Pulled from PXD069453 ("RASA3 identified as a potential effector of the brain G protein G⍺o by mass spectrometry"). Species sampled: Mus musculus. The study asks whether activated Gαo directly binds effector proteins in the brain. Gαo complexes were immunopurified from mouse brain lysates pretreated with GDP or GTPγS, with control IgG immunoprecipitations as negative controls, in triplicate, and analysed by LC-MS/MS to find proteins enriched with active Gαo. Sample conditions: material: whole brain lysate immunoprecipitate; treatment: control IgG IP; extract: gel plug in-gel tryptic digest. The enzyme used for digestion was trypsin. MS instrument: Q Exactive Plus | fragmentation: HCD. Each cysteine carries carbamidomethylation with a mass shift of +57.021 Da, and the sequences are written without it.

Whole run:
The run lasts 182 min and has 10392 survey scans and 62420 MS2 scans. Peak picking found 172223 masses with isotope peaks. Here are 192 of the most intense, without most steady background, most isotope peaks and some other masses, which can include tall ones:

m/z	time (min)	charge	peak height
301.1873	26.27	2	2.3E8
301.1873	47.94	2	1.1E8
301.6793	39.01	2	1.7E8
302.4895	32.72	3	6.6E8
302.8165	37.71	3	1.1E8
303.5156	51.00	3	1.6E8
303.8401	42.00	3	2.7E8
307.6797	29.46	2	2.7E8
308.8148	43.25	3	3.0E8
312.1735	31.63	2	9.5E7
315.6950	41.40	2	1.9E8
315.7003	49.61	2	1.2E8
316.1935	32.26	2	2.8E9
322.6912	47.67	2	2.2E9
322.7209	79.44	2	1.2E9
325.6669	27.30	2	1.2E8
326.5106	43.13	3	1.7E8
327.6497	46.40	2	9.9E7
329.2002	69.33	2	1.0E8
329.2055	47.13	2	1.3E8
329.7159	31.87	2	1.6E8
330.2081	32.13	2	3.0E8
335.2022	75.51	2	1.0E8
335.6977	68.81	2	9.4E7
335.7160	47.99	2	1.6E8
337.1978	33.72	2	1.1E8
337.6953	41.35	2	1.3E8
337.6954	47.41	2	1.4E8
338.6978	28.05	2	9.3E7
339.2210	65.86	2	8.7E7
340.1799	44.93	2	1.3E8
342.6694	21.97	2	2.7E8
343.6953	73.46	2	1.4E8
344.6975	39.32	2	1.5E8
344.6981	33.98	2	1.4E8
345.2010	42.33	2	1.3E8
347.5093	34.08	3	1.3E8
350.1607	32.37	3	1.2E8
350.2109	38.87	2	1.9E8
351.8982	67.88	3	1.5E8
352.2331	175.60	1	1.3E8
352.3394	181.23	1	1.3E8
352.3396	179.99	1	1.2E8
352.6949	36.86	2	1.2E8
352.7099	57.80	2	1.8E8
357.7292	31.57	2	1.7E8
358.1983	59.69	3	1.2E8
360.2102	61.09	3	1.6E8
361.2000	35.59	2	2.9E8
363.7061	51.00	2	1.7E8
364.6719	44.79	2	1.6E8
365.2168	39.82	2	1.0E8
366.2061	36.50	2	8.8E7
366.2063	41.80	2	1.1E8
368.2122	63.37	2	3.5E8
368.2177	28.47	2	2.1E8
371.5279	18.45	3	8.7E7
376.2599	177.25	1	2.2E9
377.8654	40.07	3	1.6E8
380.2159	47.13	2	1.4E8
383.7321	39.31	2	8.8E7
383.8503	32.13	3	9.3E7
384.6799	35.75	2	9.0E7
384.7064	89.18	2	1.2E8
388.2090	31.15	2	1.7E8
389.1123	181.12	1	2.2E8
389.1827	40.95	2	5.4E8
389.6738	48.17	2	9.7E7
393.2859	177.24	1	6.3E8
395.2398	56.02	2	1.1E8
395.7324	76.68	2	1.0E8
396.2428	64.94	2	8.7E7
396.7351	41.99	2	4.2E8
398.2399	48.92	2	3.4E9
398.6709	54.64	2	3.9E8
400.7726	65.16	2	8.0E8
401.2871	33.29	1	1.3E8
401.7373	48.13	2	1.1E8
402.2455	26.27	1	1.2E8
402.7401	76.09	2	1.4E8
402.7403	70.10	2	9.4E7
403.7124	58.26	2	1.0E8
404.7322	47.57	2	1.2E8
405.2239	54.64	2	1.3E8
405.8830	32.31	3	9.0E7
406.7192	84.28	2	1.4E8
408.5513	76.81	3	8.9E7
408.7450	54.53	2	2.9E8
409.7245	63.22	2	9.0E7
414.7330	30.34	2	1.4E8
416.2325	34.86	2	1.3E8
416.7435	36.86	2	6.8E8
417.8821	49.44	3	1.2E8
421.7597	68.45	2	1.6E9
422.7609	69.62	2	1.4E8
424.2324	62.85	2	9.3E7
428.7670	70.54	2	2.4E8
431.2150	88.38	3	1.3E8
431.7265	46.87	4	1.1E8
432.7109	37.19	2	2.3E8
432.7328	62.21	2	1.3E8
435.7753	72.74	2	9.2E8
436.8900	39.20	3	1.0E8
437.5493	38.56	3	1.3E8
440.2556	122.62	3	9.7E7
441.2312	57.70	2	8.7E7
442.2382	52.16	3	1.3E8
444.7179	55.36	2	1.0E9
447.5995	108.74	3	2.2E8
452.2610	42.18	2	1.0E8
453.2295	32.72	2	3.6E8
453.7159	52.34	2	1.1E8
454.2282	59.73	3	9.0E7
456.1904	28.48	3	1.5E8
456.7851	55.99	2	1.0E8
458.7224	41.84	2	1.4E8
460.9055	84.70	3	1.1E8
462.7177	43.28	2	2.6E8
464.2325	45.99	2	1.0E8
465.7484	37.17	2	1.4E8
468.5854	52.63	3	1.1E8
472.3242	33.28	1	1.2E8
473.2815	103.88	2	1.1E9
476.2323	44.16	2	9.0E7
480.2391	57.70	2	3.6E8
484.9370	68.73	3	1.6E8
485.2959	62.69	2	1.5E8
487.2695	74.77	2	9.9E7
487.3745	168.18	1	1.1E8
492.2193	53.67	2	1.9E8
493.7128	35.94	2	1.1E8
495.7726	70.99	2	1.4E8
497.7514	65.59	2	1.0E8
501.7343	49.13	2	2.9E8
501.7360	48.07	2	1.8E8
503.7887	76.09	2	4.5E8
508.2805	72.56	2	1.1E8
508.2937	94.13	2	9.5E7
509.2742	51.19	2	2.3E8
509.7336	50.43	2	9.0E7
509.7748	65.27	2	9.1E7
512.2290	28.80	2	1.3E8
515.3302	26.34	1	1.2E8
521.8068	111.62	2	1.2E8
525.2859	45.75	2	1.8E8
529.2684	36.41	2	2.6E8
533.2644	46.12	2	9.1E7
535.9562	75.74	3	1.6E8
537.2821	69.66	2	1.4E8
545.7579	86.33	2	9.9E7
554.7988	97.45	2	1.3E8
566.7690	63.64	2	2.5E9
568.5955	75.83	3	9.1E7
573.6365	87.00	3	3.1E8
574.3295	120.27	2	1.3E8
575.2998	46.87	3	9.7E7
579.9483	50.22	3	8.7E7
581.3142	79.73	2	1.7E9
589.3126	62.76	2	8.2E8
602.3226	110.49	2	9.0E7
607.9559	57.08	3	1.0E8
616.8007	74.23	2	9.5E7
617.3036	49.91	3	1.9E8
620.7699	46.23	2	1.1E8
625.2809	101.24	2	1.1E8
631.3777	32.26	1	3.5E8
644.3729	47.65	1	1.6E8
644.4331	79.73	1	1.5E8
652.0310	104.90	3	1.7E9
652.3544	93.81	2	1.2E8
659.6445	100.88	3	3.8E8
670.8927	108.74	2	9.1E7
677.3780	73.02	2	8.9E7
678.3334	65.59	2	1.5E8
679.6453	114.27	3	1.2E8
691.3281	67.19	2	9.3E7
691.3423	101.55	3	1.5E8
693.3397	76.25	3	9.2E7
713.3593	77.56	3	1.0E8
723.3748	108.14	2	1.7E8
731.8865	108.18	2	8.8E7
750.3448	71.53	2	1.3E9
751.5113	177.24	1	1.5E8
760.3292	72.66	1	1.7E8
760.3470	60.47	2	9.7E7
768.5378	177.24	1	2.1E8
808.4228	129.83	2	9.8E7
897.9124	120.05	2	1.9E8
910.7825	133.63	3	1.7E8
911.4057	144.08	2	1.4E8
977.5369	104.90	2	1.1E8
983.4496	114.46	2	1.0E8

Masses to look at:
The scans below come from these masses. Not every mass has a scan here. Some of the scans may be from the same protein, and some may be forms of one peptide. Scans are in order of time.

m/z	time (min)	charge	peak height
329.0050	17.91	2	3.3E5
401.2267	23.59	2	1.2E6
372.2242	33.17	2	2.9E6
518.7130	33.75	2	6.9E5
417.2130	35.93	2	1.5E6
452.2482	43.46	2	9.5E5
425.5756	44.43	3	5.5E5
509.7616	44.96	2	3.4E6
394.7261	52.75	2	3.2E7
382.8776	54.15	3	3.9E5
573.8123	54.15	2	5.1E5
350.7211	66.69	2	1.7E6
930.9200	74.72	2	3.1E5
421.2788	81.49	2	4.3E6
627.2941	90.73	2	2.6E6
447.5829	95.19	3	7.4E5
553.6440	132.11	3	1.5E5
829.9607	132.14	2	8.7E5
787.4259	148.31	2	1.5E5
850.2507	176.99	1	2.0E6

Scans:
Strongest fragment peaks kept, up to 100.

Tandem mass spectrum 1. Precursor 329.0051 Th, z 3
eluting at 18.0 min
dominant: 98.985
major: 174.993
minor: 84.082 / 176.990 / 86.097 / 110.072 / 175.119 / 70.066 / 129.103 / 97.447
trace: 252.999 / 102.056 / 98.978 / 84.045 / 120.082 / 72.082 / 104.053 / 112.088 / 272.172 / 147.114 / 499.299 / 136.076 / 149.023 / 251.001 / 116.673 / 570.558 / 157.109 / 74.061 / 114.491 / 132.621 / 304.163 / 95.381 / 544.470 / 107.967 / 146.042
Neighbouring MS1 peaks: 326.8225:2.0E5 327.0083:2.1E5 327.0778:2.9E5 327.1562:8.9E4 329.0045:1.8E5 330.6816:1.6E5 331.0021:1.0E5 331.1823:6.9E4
Top hit: no reliable match

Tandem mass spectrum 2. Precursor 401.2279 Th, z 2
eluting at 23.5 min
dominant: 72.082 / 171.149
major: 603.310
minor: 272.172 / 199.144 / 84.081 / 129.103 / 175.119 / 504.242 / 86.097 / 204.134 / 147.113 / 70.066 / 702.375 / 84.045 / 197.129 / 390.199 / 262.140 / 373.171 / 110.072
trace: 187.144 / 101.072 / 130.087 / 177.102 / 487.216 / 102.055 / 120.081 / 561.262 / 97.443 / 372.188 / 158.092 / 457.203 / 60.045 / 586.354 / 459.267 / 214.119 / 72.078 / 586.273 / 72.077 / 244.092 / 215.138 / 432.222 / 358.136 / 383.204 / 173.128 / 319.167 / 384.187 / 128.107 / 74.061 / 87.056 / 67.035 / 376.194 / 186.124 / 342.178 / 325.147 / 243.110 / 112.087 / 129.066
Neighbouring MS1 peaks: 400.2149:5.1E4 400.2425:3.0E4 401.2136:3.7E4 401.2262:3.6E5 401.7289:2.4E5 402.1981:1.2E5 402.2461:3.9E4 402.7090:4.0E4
Top hit: VVVNQDK (prob. 0.99)
Assignments: [(147.11, "y1"), (262.14, "y2"), (390.20, "y3"), (504.24, "y4"), (603.31, "y5"), (702.38, "y6"), (199.14, "b2"), (129.10, "y1-H2O"), (130.09, "y1-NH3"), (372.19, "y3-H2O"), (373.17, "y3-NH3"), (487.22, "y4-NH3"), (171.15, "a2"), (186.12, "int. VN-CO"), (214.12, "int. VN"), (243.11, "int. NQ"), (244.09, "int. QD"), (342.18, "int. VNQ"), (358.14, "int. NQD"), (457.20, "int. VNQD"), (72.08, "imm(V)"), (84.05, "imm(Q-NH3)"), (84.08, "imm(K-NH3)"), (87.06, "imm(N)"), (101.07, "imm(Q)")]

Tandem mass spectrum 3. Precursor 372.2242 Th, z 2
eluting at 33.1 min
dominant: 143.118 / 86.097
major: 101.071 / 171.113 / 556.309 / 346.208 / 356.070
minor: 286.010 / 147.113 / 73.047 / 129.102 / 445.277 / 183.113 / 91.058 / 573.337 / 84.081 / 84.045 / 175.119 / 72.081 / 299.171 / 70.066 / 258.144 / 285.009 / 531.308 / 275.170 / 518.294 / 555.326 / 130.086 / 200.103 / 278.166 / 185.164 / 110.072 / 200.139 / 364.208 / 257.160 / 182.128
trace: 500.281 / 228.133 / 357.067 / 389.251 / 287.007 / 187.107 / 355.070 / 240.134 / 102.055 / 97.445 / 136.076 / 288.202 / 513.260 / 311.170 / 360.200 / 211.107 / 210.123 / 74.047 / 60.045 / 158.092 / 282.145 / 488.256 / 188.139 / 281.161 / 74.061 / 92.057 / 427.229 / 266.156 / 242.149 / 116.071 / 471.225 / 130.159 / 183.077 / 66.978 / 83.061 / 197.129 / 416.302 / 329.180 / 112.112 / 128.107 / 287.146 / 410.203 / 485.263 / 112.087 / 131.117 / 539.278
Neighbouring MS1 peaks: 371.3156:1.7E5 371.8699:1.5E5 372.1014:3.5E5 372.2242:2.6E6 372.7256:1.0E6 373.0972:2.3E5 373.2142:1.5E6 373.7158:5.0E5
Top hit: GLQVAQK (prob. 0.99)
Assignments: [(147.11, "y1"), (275.17, "y2"), (346.21, "y3"), (445.28, "y4"), (573.34, "y5"), (171.11, "b2"), (299.17, "b3"), (129.10, "y1-H2O"), (130.09, "y1-NH3"), (257.16, "y2-H2O"), (258.14, "y2-NH3"), (329.18, "y3-NH3"), (556.31, "y5-NH3"), (281.16, "b3-H2O"), (282.15, "b3-NH3"), (143.12, "a2"), (200.10, "int. AQ"), (200.14, "int. QV-CO"), (228.13, "int. QV"), (242.15, "int. LQ"), (427.23, "int. QVAQ"), (72.08, "imm(V)"), (84.05, "imm(Q-NH3)"), (84.08, "imm(K-NH3)"), (86.10, "imm(L/I)"), (101.07, "imm(Q)")]

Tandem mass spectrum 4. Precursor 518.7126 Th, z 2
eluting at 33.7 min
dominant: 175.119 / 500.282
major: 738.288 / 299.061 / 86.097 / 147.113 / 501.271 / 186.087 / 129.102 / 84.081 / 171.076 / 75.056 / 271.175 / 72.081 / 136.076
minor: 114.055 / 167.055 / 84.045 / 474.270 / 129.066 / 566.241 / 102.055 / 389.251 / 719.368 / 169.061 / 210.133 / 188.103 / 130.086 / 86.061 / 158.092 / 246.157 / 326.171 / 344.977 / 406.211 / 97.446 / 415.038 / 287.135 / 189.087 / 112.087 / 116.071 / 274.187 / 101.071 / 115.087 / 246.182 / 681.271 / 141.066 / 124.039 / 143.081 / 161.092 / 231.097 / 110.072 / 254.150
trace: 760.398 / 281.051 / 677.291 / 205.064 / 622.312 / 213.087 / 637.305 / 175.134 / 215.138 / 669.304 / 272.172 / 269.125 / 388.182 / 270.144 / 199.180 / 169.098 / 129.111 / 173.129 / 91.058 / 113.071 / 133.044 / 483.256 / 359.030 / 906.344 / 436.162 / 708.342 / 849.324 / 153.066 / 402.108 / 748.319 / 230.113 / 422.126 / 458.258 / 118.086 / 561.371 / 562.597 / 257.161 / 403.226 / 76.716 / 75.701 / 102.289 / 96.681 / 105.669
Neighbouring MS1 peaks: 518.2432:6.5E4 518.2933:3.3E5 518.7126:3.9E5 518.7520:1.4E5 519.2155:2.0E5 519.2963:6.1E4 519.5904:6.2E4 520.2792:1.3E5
Top hit: [+42.0106]-AGQGDCCVK (prob. 0.99)
Assignments: [(147.11, "y1"), (246.18, "y2"), (406.21, "y3"), (566.24, "y4"), (681.27, "y5"), (738.29, "y6"), (114.06, "b1"), (171.08, "b2"), (129.10, "y1-H2O"), (130.09, "y1-NH3"), (849.32, "y7-NH3"), (906.34, "y8-NH3"), (153.07, "b2-H2O"), (86.06, "a1"), (143.08, "a2"), (72.08, "imm(V)"), (84.05, "imm(Q-NH3)"), (84.08, "imm(K-NH3)"), (101.07, "imm(Q)"), (133.04, "imm(C(cam))")]

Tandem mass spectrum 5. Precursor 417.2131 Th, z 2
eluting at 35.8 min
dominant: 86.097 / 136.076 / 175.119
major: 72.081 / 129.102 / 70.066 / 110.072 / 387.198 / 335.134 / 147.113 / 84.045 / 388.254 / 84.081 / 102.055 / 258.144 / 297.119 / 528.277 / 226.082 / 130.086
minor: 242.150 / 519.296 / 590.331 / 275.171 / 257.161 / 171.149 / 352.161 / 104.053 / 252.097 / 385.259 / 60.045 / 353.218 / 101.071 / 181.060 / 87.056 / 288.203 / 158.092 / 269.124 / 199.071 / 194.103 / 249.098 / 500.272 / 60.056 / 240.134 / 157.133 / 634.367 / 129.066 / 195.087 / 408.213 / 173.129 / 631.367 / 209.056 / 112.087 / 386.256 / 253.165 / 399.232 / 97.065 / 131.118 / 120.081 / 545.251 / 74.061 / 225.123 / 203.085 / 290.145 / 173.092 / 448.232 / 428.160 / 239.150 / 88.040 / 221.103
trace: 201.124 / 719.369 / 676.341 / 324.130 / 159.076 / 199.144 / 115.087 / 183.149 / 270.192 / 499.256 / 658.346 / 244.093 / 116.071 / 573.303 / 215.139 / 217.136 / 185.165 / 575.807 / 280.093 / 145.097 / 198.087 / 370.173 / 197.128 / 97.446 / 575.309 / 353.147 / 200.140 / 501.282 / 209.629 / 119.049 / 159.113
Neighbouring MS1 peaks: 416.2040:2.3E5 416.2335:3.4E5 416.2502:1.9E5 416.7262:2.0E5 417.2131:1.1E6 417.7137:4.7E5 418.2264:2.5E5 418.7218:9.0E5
Top hit: ENAMLQK (prob. 0.99)
Assignments: [(147.11, "y1"), (275.17, "y2"), (388.25, "y3"), (519.30, "y4"), (590.33, "y5"), (244.09, "b2"), (129.10, "y1-H2O"), (130.09, "y1-NH3"), (257.16, "y2-H2O"), (258.14, "y2-NH3"), (501.28, "y4-H2O"), (573.30, "y5-NH3"), (226.08, "b2-H2O"), (297.12, "b3-H2O"), (428.16, "b4-H2O"), (102.06, "a1"), (84.05, "imm(E-H2O)"), (84.08, "imm(K-NH3)"), (86.10, "imm(L/I)"), (87.06, "imm(N)"), (101.07, "imm(Q)"), (104.05, "imm(M)")]

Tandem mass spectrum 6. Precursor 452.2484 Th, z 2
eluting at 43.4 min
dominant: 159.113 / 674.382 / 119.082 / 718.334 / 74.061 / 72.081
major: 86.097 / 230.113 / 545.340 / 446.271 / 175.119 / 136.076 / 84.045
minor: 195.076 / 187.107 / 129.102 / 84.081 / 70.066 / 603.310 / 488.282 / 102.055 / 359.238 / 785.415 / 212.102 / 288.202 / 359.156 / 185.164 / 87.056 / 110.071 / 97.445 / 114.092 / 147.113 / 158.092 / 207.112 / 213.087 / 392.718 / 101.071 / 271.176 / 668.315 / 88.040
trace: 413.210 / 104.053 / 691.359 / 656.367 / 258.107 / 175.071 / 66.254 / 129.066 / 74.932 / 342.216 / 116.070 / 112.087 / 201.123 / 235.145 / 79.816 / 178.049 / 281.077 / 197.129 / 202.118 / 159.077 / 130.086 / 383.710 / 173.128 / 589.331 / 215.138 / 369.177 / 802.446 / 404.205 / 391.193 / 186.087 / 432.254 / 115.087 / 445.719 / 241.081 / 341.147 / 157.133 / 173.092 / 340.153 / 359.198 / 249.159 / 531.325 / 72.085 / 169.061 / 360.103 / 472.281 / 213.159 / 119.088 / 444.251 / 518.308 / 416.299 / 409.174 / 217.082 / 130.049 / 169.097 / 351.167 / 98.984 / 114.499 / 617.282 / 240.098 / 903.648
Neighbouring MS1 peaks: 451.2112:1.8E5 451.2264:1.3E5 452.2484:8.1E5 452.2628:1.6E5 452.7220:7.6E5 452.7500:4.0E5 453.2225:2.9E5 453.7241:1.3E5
Top hit: TQEVSALR (prob. 0.99)
Assignments: [(175.12, "y1"), (288.20, "y2"), (359.24, "y3"), (446.27, "y4"), (545.34, "y5"), (674.38, "y6"), (802.45, "y7"), (230.11, "b2"), (359.16, "b3"), (158.09, "y1-NH3"), (271.18, "y2-NH3"), (342.22, "y3-NH3"), (656.37, "y6-H2O"), (785.42, "y7-NH3"), (392.72, "y7-H2O^2"), (212.10, "b2-H2O"), (213.09, "b2-NH3"), (341.15, "b3-H2O"), (74.06, "a1"), (202.12, "a2"), (159.08, "int. SA"), (159.11, "int. VS-CO"), (169.10, "int. VS-H2O"), (187.11, "int. VS"), (240.10, "int. QE-H2O"), (258.11, "int. QE"), (72.08, "imm(V)"), (84.05, "imm(E-H2O)"), (86.10, "imm(L/I)"), (101.07, "imm(Q)"), (102.06, "imm(E)"), (112.09, "imm(R-NH3)")]

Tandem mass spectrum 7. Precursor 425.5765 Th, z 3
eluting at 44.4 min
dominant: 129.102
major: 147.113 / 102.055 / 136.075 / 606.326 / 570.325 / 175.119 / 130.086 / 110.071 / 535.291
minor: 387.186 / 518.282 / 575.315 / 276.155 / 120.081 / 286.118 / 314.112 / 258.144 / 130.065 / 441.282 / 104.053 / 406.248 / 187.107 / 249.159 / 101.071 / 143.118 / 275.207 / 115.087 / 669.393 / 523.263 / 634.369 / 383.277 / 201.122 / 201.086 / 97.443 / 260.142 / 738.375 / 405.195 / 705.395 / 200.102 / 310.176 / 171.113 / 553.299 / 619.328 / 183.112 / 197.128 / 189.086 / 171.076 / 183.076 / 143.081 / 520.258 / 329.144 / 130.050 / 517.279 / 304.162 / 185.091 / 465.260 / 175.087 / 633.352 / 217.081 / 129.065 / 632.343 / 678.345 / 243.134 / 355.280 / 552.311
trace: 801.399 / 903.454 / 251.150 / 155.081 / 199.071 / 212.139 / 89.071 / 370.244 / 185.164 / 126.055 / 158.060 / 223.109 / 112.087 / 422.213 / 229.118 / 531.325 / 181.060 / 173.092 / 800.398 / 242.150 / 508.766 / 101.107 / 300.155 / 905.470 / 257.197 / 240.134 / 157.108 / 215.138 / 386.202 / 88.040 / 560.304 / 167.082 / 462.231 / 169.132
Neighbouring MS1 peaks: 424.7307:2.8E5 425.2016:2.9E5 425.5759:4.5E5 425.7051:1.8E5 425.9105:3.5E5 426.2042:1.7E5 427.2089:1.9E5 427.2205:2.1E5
Top hit: KLQAEVAEMKK (prob. 0.99)
Assignments: [(147.11, "y1"), (275.21, "y2"), (406.25, "y3"), (535.29, "y4"), (606.33, "y5"), (705.40, "y6"), (905.47, "y8"), (370.24, "b3"), (441.28, "b4"), (570.33, "b5"), (669.39, "b6"), (129.10, "y1-H2O"), (130.09, "y1-NH3"), (257.20, "y2-H2O"), (517.28, "y4-H2O"), (212.14, "b4-H2O^2"), (552.31, "b5-H2O"), (553.30, "b5-NH3"), (101.11, "a1"), (300.16, "int. AEV"), (329.14, "int. QAE"), (101.07, "imm(Q)"), (102.06, "imm(E)"), (104.05, "imm(M)")]

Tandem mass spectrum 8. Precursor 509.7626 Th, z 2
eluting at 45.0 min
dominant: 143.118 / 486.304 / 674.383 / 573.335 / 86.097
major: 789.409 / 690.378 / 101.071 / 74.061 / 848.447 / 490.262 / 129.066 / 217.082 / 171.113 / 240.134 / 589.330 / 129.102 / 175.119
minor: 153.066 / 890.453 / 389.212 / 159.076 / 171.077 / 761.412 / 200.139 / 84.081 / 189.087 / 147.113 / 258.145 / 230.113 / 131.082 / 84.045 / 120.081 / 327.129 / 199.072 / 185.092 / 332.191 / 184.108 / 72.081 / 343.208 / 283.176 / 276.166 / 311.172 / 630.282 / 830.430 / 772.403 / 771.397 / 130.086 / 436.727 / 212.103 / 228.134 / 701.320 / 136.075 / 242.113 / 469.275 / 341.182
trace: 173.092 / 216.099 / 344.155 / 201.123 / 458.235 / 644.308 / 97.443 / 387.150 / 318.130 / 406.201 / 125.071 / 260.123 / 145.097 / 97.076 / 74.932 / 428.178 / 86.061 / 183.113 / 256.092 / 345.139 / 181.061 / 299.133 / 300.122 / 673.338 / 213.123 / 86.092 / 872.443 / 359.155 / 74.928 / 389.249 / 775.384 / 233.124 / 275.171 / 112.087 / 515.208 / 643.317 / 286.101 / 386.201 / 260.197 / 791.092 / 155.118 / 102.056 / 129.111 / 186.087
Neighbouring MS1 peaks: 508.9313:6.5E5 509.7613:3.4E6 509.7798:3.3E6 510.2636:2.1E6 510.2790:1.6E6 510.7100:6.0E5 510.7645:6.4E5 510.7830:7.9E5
Top hit: GATDTSPLTR (prob. 0.99)
Assignments: [(175.12, "y1"), (276.17, "y2"), (389.25, "y3"), (486.30, "y4"), (573.34, "y5"), (674.38, "y6"), (789.41, "y7"), (890.45, "y8"), (129.07, "b2"), (230.11, "b3"), (345.14, "b4"), (469.28, "y4-NH3"), (771.40, "y7-H2O"), (386.20, "y7-H2O^2"), (872.44, "y8-H2O"), (436.73, "y8-H2O^2"), (212.10, "b3-H2O"), (327.13, "b4-H2O"), (428.18, "b5-H2O"), (515.21, "b6-H2O"), (101.07, "a2"), (318.13, "int. TDT"), (74.06, "imm(T)"), (86.10, "imm(L/I)"), (112.09, "imm(R-NH3)")]

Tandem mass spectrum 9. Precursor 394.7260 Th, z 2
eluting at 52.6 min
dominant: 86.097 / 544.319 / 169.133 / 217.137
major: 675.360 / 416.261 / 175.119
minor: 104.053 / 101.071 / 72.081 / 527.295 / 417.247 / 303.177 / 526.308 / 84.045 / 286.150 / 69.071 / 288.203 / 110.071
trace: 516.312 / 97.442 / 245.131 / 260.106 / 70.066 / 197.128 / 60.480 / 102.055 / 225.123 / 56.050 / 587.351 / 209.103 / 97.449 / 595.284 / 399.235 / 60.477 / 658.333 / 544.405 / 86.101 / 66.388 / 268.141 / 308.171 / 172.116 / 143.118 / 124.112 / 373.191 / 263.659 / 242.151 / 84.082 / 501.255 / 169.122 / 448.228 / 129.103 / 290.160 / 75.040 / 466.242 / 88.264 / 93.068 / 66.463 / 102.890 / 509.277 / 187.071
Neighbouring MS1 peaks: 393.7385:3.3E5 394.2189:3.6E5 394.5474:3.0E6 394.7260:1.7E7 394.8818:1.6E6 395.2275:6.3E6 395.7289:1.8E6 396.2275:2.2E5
Top hit: LMQAAVR (prob. 0.60)
Assignments: [(175.12, "y1"), (416.26, "y4"), (544.32, "y5"), (675.36, "y6"), (245.13, "b2"), (373.19, "b3"), (399.24, "y4-NH3"), (527.30, "y5-NH3"), (658.33, "y6-NH3"), (217.14, "a2"), (242.15, "int. AAV"), (260.11, "int. MQ"), (72.08, "imm(V)"), (84.05, "imm(Q-NH3)"), (86.10, "imm(L/I)"), (101.07, "imm(Q)"), (104.05, "imm(M)")]

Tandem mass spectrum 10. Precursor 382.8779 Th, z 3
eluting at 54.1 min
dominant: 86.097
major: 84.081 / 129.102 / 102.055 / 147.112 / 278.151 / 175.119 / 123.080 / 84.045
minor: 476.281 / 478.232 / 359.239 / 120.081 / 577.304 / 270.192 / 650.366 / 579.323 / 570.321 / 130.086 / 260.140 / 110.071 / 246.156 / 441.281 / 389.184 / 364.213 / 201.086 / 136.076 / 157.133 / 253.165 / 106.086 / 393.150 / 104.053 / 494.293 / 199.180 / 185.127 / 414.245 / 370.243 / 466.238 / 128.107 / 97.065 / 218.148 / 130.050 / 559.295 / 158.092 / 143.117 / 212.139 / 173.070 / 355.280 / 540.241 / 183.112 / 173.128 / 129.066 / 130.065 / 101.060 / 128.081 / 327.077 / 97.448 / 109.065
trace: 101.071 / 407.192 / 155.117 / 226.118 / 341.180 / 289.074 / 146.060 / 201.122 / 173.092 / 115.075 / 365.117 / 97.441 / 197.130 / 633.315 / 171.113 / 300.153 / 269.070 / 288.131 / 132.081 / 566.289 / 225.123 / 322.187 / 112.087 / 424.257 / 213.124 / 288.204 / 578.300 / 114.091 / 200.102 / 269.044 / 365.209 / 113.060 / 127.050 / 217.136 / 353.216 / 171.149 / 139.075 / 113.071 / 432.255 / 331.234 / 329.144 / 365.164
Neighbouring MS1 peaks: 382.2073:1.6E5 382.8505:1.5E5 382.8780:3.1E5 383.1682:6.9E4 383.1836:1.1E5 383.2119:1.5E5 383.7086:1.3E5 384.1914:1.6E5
Compared with scan 7, the neutral mass is about 128.10 Da lighter. Recurring here: that scan's b3, b4, b5 and y1. Shifted by that mass: that scan's y3 to 278.15 (y2 here), y4 to 407.19 (y3 here), y5 to 478.23 (y4 here), y6 to 577.30 (y5 here).
Top hit: KLQAEVAEMK (prob. 0.99)
Assignments: [(147.11, "y1"), (278.15, "y2"), (407.19, "y3"), (478.23, "y4"), (577.30, "y5"), (370.24, "b3"), (441.28, "b4"), (570.32, "b5"), (129.10, "y1-H2O"), (130.09, "y1-NH3"), (260.14, "y2-H2O"), (389.18, "y3-H2O"), (559.30, "y5-H2O"), (353.22, "b3-NH3"), (424.26, "b4-NH3"), (212.14, "b4-H2O^2"), (300.15, "int. AEV"), (329.14, "int. QAE"), (84.05, "imm(E-H2O)"), (84.08, "imm(K-NH3)"), (86.10, "imm(L/I)"), (101.07, "imm(Q)"), (102.06, "imm(E)"), (104.05, "imm(M)")]

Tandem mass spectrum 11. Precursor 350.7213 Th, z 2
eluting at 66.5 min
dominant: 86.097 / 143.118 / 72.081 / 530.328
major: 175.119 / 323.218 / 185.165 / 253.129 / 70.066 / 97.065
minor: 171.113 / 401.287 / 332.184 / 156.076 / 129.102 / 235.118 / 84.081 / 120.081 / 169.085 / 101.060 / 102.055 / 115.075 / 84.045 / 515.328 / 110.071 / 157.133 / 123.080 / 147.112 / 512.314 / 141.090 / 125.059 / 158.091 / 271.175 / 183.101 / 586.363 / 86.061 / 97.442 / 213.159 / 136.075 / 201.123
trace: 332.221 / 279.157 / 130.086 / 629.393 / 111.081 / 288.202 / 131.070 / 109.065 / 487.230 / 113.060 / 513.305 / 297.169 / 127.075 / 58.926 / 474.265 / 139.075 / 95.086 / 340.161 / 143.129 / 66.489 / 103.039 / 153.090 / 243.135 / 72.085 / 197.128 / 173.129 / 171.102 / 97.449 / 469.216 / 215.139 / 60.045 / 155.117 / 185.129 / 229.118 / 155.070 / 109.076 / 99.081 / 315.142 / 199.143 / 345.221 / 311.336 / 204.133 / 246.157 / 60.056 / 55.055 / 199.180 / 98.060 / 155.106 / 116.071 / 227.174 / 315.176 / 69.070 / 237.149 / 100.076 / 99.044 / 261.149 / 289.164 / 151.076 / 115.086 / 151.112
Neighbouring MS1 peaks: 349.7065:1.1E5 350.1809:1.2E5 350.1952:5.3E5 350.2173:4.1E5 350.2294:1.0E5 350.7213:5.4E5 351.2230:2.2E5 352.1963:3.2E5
Top hit: no reliable match

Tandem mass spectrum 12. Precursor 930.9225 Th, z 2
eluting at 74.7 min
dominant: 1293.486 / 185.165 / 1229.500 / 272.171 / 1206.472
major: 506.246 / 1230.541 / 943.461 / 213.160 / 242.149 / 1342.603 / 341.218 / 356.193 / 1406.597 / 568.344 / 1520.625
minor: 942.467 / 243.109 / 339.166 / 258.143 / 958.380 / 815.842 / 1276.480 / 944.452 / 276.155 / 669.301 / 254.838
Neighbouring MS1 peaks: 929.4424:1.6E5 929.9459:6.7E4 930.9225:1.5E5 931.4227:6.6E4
Top hit: VLQNLSTM[+15.9949]ECYTEEK (prob. 0.99)
Assignments: [(276.16, "y2"), (506.25, "y4"), (669.30, "y5"), (958.38, "y7"), (1206.47, "y9"), (1293.49, "y10"), (1406.60, "y11"), (1520.63, "y12"), (213.16, "b2"), (341.22, "b3"), (568.34, "b5"), (258.14, "y2-H2O"), (1229.50, "y10-CH4SO"), (1276.48, "y10-NH3"), (815.84, "y13-H2O^2"), (185.17, "a2"), (242.15, "int. LQ"), (243.11, "int. QN"), (356.19, "int. LQN")]

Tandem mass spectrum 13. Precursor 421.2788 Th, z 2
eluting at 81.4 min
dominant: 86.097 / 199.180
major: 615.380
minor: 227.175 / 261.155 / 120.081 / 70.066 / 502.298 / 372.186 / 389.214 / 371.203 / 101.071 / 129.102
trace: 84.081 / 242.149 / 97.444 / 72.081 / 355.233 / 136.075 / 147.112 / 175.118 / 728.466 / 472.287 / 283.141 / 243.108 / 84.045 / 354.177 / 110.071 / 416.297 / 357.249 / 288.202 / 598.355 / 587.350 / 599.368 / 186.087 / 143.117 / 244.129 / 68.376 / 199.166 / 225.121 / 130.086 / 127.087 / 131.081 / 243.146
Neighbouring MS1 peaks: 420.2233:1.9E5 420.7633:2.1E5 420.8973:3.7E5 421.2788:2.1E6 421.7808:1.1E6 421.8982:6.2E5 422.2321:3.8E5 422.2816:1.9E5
Top hit: LILLQNK (prob. 0.50); alternatively ILILQNK (prob. 0.50)
Assignments for the leading candidate: [(147.11, "y1"), (261.16, "y2"), (389.21, "y3"), (502.30, "y4"), (615.38, "y5"), (728.47, "y6"), (227.18, "b2"), (129.10, "y1-H2O"), (130.09, "y1-NH3"), (243.15, "y2-H2O"), (244.13, "y2-NH3"), (371.20, "y3-H2O"), (372.19, "y3-NH3"), (598.36, "y5-NH3"), (199.18, "a2"), (242.15, "int. LQ"), (243.11, "int. QN"), (355.23, "int. LLQ"), (84.05, "imm(Q-NH3)"), (84.08, "imm(K-NH3)"), (86.10, "imm(L/I)"), (101.07, "imm(Q)")]

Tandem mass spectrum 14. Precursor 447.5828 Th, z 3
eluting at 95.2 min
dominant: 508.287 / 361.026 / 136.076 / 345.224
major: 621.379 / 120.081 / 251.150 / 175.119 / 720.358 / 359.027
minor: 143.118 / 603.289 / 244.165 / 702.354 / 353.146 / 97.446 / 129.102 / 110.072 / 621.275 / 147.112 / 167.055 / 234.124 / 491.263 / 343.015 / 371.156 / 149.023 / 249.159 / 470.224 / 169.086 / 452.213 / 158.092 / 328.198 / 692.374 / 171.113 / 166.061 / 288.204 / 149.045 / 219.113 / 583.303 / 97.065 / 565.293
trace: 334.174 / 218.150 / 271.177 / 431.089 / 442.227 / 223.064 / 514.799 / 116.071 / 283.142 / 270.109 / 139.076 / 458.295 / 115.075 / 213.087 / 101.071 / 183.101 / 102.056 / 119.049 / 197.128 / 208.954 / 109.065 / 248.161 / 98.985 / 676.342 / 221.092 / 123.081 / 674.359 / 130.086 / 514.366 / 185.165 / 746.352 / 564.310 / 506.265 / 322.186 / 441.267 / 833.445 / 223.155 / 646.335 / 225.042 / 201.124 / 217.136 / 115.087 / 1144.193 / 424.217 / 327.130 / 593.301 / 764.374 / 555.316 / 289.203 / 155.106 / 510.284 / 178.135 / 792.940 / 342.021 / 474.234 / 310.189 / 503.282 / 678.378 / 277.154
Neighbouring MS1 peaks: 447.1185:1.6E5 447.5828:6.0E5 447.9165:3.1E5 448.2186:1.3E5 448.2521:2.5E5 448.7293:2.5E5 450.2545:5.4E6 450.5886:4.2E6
Top hit: LHPDGTVLYGLR (prob. 0.99)
Assignments: [(175.12, "y1"), (288.20, "y2"), (345.22, "y3"), (508.29, "y4"), (621.38, "y5"), (251.15, "b2"), (720.36, "b7"), (833.45, "b8"), (158.09, "y1-NH3"), (271.18, "y2-NH3"), (328.20, "y3-NH3"), (491.26, "y4-NH3"), (603.29, "b6-H2O"), (702.35, "b7-H2O"), (223.16, "a2"), (692.37, "a7"), (143.12, "int. GL-CO"), (171.11, "int. GL"), (201.12, "int. TV"), (213.09, "int. PD"), (221.09, "int. YG"), (249.16, "int. LY-CO"), (270.11, "int. PDG"), (277.15, "int. LY"), (334.17, "int. LYG"), (371.16, "int. PDGT"), (470.22, "int. PDGTV"), (110.07, "imm(H)"), (136.08, "imm(Y)")]

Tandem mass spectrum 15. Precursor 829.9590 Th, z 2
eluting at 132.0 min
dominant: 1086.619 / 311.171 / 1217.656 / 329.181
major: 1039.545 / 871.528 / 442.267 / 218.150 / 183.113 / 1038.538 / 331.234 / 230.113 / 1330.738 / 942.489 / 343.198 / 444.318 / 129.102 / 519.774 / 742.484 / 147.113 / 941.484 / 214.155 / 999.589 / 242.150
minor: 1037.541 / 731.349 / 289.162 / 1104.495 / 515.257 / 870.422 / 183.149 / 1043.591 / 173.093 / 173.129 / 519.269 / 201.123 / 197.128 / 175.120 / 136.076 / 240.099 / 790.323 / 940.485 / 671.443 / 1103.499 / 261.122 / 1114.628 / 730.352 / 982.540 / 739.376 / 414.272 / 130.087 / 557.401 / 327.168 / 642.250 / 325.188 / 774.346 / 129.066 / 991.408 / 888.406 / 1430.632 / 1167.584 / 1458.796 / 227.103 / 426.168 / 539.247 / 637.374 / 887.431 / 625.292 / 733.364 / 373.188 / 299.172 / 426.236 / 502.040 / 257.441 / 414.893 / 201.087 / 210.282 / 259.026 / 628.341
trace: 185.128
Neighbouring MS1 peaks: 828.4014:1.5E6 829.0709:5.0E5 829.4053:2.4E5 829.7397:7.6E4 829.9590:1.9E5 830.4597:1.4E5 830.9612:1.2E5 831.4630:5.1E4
Top hit: VTQLMSQEANLLLAK (prob. 0.99)
Assignments: [(147.11, "y1"), (218.15, "y2"), (331.23, "y3"), (444.32, "y4"), (557.40, "y5"), (671.44, "y6"), (742.48, "y7"), (871.53, "y8"), (999.59, "y9"), (1086.62, "y10"), (1217.66, "y11"), (1330.74, "y12"), (1458.80, "y13"), (201.12, "b2"), (329.18, "b3"), (442.27, "b4"), (129.10, "y1-H2O"), (130.09, "y1-NH3"), (183.11, "b2-H2O"), (311.17, "b3-H2O"), (173.13, "a2"), (414.27, "a4"), (173.09, "int. EA-CO"), (185.13, "int. LA"), (201.09, "int. EA"), (214.16, "int. QL-CO"), (230.11, "int. TQ"), (242.15, "int. QL"), (299.17, "int. ANL"), (325.19, "int. TQL-H2O"), (343.20, "int. TQL"), (373.19, "int. QLM")]

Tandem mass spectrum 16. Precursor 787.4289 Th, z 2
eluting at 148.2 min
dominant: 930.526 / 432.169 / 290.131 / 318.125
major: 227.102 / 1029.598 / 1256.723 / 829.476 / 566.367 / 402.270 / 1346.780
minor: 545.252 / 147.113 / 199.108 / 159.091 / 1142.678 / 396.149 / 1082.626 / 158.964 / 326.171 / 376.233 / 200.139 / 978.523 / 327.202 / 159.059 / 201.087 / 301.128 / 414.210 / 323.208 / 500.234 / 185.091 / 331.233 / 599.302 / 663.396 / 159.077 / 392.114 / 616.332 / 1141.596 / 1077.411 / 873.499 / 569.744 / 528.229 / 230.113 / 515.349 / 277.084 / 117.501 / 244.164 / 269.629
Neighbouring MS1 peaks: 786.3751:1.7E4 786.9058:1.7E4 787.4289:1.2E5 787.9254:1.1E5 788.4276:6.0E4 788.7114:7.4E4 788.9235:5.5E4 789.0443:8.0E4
Top hit: MWNLVTGQEIAALK (prob. 0.90)
Assignments: [(147.11, "y1"), (331.23, "y3"), (402.27, "y4"), (515.35, "y5"), (829.48, "y8"), (930.53, "y9"), (1029.60, "y10"), (1142.68, "y11"), (1256.72, "y12"), (318.13, "b2"), (432.17, "b3"), (545.25, "b4"), (528.23, "b4-NH3"), (290.13, "a2"), (159.08, "int. TG"), (301.13, "int. WN"), (327.20, "int. NLV"), (414.21, "int. WNL"), (159.09, "imm(W)")]

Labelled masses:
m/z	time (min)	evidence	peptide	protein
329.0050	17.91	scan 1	unlabelled	-
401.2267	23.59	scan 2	VVVNQDK	Kif21b
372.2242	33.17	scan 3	GLQVAQK	Kif21b
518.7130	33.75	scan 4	[+42.0106]-AGQGDCCVK	Kif21b
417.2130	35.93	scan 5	ENAMLQK	Kif21b
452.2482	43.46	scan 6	TQEVSALR	Kif21b
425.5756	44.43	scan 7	KLQAEVAEMKK	Kif21b
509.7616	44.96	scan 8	GATDTSPLTR	Kif21b
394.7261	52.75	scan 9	LMQAAVR (uncertain)	-
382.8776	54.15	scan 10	KLQAEVAEMK	Kif21b
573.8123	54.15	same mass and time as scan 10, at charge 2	KLQAEVAEMK	Kif21b
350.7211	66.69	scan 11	unlabelled	-
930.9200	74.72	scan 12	VLQNLSTM[+15.9949]ECYTEEK	Kif21b
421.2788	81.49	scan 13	LILLQNK (I or L uncertain)	Kif21b (or a close relative)
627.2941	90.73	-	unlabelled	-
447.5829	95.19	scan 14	LHPDGTVLYGLR	Gabrb2 (or a close relative)
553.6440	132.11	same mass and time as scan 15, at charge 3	VTQLMSQEANLLLAK	Kif21b
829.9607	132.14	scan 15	VTQLMSQEANLLLAK	Kif21b
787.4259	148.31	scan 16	MWNLVTGQEIAALK	Kif21b
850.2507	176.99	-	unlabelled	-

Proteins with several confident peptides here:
- Scans 2, 3, 4, 5, 6, 7, 8, 10, 12, 13, 15 and 16: 12 peptides of Kinesin-like protein KIF21B (Kif21b, Q9QXL1). These scans cover residues 2-10, 375-381, 424-430, 453-467, 672-678, 689-703, 748-758, 817-824, 1046-1052, 1212-1221 and 1334-1347 of its 1668 residues. 1 of the peptides could also come from a close relative.